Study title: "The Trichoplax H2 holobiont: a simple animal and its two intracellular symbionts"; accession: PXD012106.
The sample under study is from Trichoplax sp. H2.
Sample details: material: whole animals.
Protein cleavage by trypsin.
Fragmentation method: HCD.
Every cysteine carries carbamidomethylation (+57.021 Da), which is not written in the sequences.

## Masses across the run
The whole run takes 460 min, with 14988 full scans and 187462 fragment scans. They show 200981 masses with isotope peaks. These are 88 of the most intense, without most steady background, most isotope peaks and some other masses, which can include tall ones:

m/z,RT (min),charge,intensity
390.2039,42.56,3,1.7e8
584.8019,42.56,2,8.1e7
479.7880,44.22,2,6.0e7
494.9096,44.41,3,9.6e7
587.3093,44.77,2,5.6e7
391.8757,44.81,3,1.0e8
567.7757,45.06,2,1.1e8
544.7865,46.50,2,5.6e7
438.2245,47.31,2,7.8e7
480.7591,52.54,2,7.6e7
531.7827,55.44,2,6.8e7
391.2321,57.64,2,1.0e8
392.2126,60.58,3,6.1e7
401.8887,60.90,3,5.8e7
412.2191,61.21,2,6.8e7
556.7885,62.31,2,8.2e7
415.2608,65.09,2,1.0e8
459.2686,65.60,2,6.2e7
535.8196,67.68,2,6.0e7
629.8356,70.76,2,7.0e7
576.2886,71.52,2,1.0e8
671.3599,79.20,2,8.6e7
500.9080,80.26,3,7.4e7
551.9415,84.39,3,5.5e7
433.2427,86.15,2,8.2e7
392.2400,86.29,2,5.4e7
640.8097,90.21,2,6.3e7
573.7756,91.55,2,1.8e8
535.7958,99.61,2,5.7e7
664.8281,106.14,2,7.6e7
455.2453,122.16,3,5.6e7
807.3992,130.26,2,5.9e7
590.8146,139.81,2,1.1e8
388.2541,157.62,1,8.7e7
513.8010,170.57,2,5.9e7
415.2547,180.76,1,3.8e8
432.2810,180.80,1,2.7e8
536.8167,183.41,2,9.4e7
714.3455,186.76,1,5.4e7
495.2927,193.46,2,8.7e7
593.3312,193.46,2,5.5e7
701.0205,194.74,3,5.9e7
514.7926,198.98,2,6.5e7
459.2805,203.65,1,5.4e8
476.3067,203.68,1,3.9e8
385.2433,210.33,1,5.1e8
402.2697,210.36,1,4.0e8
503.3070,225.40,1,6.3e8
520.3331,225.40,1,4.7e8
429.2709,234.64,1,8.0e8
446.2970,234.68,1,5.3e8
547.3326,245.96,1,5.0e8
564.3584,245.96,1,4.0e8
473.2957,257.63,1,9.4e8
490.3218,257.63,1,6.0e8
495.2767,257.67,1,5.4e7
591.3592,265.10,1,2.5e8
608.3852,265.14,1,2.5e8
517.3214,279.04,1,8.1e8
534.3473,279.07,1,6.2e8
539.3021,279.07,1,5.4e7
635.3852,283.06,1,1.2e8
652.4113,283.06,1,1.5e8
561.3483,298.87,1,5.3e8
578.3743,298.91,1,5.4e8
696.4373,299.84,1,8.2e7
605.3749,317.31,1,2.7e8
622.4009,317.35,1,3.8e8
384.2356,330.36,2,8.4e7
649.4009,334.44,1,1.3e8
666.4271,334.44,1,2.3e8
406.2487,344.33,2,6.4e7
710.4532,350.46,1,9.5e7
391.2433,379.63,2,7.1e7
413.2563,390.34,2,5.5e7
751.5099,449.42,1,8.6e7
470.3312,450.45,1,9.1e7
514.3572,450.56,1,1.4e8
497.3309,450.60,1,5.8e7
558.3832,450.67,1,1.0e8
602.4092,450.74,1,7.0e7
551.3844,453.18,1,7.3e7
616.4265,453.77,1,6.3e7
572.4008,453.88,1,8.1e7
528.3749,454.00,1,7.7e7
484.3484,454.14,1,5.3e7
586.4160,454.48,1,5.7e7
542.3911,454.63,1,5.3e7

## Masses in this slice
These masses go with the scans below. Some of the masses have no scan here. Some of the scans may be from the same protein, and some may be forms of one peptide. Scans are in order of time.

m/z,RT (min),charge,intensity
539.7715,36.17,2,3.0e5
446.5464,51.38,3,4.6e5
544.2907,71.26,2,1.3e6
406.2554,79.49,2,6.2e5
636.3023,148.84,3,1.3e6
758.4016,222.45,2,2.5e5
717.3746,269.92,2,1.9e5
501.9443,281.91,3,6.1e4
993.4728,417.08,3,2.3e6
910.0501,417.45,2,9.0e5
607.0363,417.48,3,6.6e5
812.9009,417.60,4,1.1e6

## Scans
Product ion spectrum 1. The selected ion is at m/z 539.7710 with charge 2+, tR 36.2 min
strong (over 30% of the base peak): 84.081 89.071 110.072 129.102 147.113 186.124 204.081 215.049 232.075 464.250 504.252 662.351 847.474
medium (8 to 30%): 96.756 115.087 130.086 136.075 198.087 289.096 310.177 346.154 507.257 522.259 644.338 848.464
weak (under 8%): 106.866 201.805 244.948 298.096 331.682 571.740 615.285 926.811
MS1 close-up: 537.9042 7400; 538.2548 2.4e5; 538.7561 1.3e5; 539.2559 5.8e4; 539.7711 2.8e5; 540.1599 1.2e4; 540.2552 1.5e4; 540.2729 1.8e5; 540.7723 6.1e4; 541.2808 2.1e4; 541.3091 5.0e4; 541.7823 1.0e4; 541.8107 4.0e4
Peak labels: immonium K-NH3 84.08 | y1-H2O 129.10 | y1-NH3 130.09 | immonium Y 136.08 | y1 147.11 | int. GK 186.12 | a2 204.08 | b2 232.08 | b3 289.10 | y2 310.18 | y6++ 331.68 | int. CGK 346.15 | y4 464.25 | y9++ 504.25 | b6 615.29 | y6-H2O 644.34 | y6 662.35 | y8 847.47
Best match: ACGKPTPGYK (prob. 99%)

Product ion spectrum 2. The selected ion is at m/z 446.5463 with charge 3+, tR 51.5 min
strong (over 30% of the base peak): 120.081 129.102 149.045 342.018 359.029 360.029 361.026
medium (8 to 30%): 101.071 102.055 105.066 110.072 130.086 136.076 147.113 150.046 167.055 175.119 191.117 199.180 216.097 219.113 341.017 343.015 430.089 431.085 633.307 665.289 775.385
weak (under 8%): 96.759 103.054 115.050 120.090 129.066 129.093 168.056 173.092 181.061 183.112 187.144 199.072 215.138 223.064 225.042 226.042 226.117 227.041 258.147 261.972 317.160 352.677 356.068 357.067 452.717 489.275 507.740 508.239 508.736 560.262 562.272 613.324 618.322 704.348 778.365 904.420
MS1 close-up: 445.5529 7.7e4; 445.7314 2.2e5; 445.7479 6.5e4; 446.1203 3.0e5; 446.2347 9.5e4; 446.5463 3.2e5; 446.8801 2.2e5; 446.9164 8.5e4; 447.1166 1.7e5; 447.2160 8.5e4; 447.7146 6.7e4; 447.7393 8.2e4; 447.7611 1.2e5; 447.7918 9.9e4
Peak labels: immonium Q 101.07 | immonium E 102.06 | immonium H 110.07 | immonium F 120.08 | immonium Y 136.08 | y1 175.12 | a2 191.12 | b2 219.11 | y5++ 317.16 | y6++ 352.68 | y8++ 452.72 | y9-H2O++ 507.74 | y9-NH3++ 508.24 | y9-NH3++ isotope 508.74 | y10++ 560.26 | y4 562.27 | y5 633.31 | y6 704.35 | y7 775.39 | y8 904.42
Best match: FASQEAAASHYR (prob. 99%)

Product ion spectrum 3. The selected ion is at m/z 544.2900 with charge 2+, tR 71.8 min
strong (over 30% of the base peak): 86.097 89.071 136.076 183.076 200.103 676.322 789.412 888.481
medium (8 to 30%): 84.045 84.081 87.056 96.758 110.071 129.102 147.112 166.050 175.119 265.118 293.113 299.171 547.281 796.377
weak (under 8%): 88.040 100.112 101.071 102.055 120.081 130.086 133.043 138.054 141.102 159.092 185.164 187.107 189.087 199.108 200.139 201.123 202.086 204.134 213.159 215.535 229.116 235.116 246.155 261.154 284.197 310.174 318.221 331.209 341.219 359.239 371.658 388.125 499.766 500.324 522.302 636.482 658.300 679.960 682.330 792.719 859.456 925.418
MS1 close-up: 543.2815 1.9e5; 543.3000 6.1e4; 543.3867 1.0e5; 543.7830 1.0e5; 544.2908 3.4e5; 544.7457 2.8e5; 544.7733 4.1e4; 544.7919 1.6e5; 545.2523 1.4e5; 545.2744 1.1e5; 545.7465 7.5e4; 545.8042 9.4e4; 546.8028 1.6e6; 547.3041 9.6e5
Peak labels: immonium E-H2O 84.05 | immonium L/I 86.10 | immonium Q 101.07 | immonium E 102.06 | y1 175.12 | b2-NH3 183.08 | int. VL-CO 185.16 | b2 200.10 | int. VL 213.16 | b3 299.17 | y3 331.21 | int. QVL 341.22 | y9-H2O++ 499.77 | y5 547.28 | y6 676.32 | y7 789.41 | b8-H2O 796.38 | y8 888.48
Best match: AQVLESEGVR (prob. 99%)
Probably mixed in: YENCYIAR (2+), giving y2 246.16 | b2 293.11 | y3 359.24 | y4 522.30 | y5 682.33 | y7 925.42

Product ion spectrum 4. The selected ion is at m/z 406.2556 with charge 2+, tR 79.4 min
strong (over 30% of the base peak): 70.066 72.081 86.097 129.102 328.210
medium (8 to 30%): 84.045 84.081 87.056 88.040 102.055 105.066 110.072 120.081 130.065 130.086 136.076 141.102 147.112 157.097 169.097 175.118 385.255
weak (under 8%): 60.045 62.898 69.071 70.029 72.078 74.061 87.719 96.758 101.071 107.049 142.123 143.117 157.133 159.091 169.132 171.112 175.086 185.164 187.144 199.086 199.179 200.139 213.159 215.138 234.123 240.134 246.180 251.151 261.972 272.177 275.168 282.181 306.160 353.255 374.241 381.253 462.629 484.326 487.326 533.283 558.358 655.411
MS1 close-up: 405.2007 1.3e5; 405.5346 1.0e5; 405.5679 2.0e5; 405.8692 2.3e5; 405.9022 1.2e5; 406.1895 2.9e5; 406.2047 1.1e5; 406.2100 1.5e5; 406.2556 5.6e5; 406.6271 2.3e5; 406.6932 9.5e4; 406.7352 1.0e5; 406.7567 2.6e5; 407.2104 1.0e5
Peak labels: immonium P 70.07 | immonium V 72.08 | immonium Q-NH3 84.05 | immonium K-NH3 84.08 | immonium L/I 86.10 | immonium Q 101.07 | a2 129.10 | y1-NH3 130.09 | int. PA-CO 141.10 | y1 147.11 | b2 157.10 | int. PA 169.10 | int. IV-CO 185.16 | int. IV 213.16 | y2 275.17 | int. PAI 282.18 | y6++ 328.21 | y3 374.24 | y4 487.33 | y5 558.36 | y6 655.41
Best match: GVPAIVQK (prob. 99%)

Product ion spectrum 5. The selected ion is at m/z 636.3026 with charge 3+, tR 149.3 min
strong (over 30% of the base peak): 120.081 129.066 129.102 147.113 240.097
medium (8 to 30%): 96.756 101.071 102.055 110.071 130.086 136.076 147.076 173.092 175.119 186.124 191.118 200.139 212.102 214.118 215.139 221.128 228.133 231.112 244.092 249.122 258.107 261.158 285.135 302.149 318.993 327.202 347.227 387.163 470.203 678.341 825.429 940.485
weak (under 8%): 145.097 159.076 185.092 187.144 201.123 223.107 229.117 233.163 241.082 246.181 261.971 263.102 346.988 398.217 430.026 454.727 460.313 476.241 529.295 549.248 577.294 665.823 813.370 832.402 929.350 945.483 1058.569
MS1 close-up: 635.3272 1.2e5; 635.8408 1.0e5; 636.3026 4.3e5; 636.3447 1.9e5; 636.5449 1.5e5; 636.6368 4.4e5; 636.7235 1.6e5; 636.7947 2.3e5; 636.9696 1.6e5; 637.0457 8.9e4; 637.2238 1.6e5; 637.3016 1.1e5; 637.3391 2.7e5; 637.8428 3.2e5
Peak labels: immonium Q 101.07 | a1 102.06 | immonium H 110.07 | immonium F 120.08 | y1-H2O 129.10 | y1-NH3 130.09 | y1 147.11 | b2-H2O 240.10 | b2-NH3 241.08 | y2 246.18 | b2 258.11 | y3 347.23 | b3-H2O 387.16 | y4 460.31 | y12++ 665.82 | y9 940.49
Best match: EQFTAFDQDGNGHITVK (prob. 90%)

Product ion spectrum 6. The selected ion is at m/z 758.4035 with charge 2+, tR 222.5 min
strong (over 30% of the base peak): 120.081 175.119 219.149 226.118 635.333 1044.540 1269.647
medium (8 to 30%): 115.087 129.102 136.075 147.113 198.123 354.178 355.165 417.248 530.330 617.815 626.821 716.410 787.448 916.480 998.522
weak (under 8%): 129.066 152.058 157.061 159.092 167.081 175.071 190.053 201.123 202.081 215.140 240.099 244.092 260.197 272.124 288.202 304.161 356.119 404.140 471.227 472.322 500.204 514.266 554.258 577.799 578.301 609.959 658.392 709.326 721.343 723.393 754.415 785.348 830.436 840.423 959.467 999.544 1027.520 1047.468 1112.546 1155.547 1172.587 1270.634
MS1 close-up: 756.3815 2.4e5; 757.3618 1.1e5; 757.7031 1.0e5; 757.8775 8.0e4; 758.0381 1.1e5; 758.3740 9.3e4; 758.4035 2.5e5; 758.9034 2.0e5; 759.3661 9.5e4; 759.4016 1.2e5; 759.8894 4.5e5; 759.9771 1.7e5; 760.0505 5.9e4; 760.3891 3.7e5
Peak labels: immonium F 120.08 | immonium W 159.09 | y1 175.12 | int. PQ-CO 198.12 | a2 219.15 | int. PQ 226.12 | y2 304.16 | int. PQQ 354.18 | y3 417.25 | y8-NH3++ 514.27 | y4 530.33 | int. PQQEA 554.26 | y9-H2O++ 577.80 | y9-NH3++ 578.30 | y10-NH3++ 626.82 | y10++ 635.33 | y5 716.41 | y6 787.45 | y7 916.48 | y8-NH3 1027.52 | y8 1044.54 | y10 1269.65
Best match: FVPQQEAWIIER (prob. 99%)

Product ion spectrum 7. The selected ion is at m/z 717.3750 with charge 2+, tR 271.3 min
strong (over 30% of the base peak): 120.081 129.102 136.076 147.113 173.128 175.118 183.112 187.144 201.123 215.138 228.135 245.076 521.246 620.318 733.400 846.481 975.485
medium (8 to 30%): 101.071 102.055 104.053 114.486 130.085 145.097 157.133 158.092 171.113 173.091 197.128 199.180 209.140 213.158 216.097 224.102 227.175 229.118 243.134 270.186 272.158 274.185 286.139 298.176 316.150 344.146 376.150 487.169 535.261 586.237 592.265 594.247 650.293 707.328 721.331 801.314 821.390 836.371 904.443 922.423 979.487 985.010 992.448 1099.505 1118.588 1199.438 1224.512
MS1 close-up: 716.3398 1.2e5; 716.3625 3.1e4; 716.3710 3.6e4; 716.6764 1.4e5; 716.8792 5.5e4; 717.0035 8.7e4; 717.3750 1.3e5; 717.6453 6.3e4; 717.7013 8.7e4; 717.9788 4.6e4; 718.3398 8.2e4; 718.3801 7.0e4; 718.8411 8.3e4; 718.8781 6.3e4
Peak labels: immonium M 104.05 | y1-NH3 158.09 | y1 175.12 | b3 316.15 | y5 521.25 | y6 620.32 | y7 733.40 | y8 846.48
Best match: SDIGDVILVGGMTR picked at isotope +1 (prob. 85%)

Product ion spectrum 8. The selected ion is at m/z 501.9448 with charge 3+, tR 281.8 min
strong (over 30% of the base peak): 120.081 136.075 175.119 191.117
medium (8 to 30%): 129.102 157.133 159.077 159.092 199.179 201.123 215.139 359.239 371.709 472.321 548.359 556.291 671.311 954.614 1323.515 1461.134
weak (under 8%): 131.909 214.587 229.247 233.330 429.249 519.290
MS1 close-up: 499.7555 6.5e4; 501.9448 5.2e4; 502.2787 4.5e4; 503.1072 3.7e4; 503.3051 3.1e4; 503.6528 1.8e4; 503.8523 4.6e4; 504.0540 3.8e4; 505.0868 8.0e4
Peak labels: nothing assigned
Best match: no reliable match

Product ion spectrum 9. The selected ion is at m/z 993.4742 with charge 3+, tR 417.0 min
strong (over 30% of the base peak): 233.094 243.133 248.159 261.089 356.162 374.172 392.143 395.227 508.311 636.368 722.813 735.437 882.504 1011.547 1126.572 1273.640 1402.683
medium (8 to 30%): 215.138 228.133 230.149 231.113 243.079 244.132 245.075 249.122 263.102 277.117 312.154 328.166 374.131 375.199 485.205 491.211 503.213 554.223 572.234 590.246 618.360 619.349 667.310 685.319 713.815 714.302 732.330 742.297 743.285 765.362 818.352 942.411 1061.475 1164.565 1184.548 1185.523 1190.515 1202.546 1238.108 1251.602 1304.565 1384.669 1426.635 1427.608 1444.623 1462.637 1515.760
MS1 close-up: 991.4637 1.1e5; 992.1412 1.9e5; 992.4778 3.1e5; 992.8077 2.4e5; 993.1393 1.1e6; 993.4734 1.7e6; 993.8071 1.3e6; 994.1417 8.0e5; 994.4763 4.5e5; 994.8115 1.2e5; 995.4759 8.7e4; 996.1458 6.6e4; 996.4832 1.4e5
Peak labels: int. TI 215.14 | int. VQ 228.13 | y2-H2O 230.15 | int. FT-H2O 231.11 | a2 233.09 | b2-H2O 243.08 | int. IE 243.13 | int. DE 245.08 | y2 248.16 | int. FT 249.12 | b2 261.09 | int. FD 263.10 | int. EF 277.12 | b3-H2O 356.16 | int. EFD-H2O 374.13 | b3 374.17 | int. FVQ 375.20 | int. EFD 392.14 | y3 395.23 | b4-H2O 485.21 | int. DEFV 491.21 | b4 503.21 | y4 508.31 | b5-H2O 572.23 | b5 590.25 | y5-H2O 618.36 | y5 636.37 | b6-H2O 685.32 | b13-H2O++ 722.81 | y6 735.44 | b7 818.35 | y7 882.50 | y8 1011.55 | b9 1061.48 | y9 1126.57 | b10 1190.52 | y10 1273.64 | b11 1304.57 | y11-H2O 1384.67 | y11 1402.68 | b13-H2O 1444.62 | b13 1462.64 | y12 1515.76
Best match: EMIESIDKDENGTIEFDEFVQLFTK picked at isotope +1 (prob. 99%)

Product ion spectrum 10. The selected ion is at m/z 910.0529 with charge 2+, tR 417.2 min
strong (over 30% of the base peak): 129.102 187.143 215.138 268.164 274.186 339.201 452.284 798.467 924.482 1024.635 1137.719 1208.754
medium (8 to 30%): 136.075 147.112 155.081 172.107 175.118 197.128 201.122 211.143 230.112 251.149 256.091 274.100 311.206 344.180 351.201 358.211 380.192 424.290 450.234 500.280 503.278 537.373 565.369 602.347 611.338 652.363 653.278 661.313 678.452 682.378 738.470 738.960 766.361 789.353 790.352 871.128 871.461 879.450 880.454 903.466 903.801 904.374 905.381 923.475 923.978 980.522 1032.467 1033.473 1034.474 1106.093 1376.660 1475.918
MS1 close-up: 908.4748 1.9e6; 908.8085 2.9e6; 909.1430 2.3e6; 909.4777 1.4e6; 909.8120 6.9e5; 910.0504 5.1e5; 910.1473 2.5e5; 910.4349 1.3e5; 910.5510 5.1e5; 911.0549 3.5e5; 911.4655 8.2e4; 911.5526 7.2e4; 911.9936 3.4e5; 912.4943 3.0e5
Peak labels: y1-H2O 129.10 | y1 147.11 | a2 187.14 | b2-H2O 197.13 | b2 215.14 | int. PGL 268.16 | int. PGLA 339.20 | b3 344.18 | int. PGLAI 452.28 | y4 503.28 | int. PGLAIL 565.37 | y5 602.35 | b6 611.34 | int. PVVDQI 652.36 | b7 682.38 | y7 798.47 | y9 1024.64 | y10 1137.72 | y11 1208.75 | y14 1475.92
Best match: TLEPGLAILLPVVDQIK (prob. 99%)
Probably mixed in: DGTIEHLLPLFLTQLKDECPEVR (3+), giving y1 175.12 | b3 274.10 | y2 274.19 | y4 500.28 | y6 789.35 | b8 879.45 | y7 904.37 | y8 1032.47

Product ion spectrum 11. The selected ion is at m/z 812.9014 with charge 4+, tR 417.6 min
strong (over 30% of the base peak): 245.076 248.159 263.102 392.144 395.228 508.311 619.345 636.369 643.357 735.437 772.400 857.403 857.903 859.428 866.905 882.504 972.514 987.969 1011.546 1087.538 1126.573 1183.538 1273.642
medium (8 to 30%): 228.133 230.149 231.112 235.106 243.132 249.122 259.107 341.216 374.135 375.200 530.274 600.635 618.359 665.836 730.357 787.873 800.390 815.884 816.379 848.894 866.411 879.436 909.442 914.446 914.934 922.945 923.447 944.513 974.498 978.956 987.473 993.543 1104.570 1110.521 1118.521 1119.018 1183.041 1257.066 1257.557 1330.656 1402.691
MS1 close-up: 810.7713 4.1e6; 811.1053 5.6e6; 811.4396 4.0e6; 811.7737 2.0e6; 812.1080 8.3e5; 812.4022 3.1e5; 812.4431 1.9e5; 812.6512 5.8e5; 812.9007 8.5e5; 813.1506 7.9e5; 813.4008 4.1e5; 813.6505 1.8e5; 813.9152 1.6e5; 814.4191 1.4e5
Peak labels: int. VQ 228.13 | y2-H2O 230.15 | int. FT-H2O 231.11 | int. FD-CO 235.11 | int. IE 243.13 | int. DE 245.08 | y2 248.16 | int. FT 249.12 | int. FD 263.10 | int. VQL 341.22 | int. EFD-H2O 374.14 | int. FVQ 375.20 | int. EFD 392.14 | y3 395.23 | y4 508.31 | b4 530.27 | y5-H2O 618.36 | y5-NH3 619.35 | y5 636.37 | b5 643.36 | b11++ 665.84 | b12++ 730.36 | y6 735.44 | b6 772.40 | b13++ 787.87 | y13-NH3++ 800.39 | b14++ 816.38 | b15-H2O++ 857.90 | b7 859.43 | b15++ 866.91 | y7 882.50 | b16-H2O++ 914.45 | b16-NH3++ 914.93 | b16++ 923.45 | b8 972.51 | b17-H2O++ 978.96 | b17++ 987.97 | y8-H2O 993.54 | y8 1011.55 | b9 1087.54 | b19++ 1119.02 | y9 1126.57 | b20++ 1183.54 | b21++ 1257.07 | b21++ isotope 1257.56 | y10 1273.64 | b11 1330.66 | y11 1402.69
Best match: LREMIESIDKDEN(+0.98)GTIEFDEFVQLFTK picked at isotope +1 (prob. 90%)

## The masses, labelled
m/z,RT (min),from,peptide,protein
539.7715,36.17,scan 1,ACGKPTPGYK,Fimbrin (B3S5U5)
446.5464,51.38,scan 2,FASQEAAASHYR,WH1 domain-containing protein (B3RS72)
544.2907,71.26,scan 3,AQVLESEGVR,Band 7 domain-containing protein (B3RSS8)
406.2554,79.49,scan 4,GVPAIVQK,WH1 domain-containing protein (B3RS72)
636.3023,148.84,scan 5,EQFTAFDQDGNGHITVK,Fimbrin (B3S5U5)
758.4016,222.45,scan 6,FVPQQEAWIIER,Band 7 domain-containing protein (B3RSS8)
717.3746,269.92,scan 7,SDIGDVILVGGMTR picked at isotope +1,Uncharacterized protein (B3SBY2)
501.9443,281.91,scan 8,no label,-
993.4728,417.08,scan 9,EMIESIDKDENGTIEFDEFVQLFTK picked at isotope +1,Fimbrin (B3S5U5)
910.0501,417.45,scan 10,TLEPGLAILLPVVDQIK,Band 7 domain-containing protein (B3RSS8)
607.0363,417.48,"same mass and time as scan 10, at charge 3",TLEPGLAILLPVVDQIK,Band 7 domain-containing protein (B3RSS8)
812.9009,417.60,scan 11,LREMIESIDKDEN(+0.98)GTIEFDEFVQLFTK picked at isotope +1,Fimbrin (B3S5U5)

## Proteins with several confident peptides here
- Scans 1, 5, 9 and 11: 4 peptides of Fimbrin (TRIADDRAFT_59479, B3S5U5, Trichoplax adhaerens). These scans cover residues 17-33 and 41-77 of its 645 residues.
- Scans 2 and 4: 2 peptides of WH1 domain-containing protein (TRIADDRAFT_54495, B3RS72, Trichoplax adhaerens). These scans cover residues 57-64 and 118-129 of its 273 residues.
- Scans 3, 6 and 10: 3 peptides of Band 7 domain-containing protein (TRIADDRAFT_54715, B3RSS8, Trichoplax adhaerens). These scans cover residues 51-62, 69-85 and 213-222 of its 411 residues.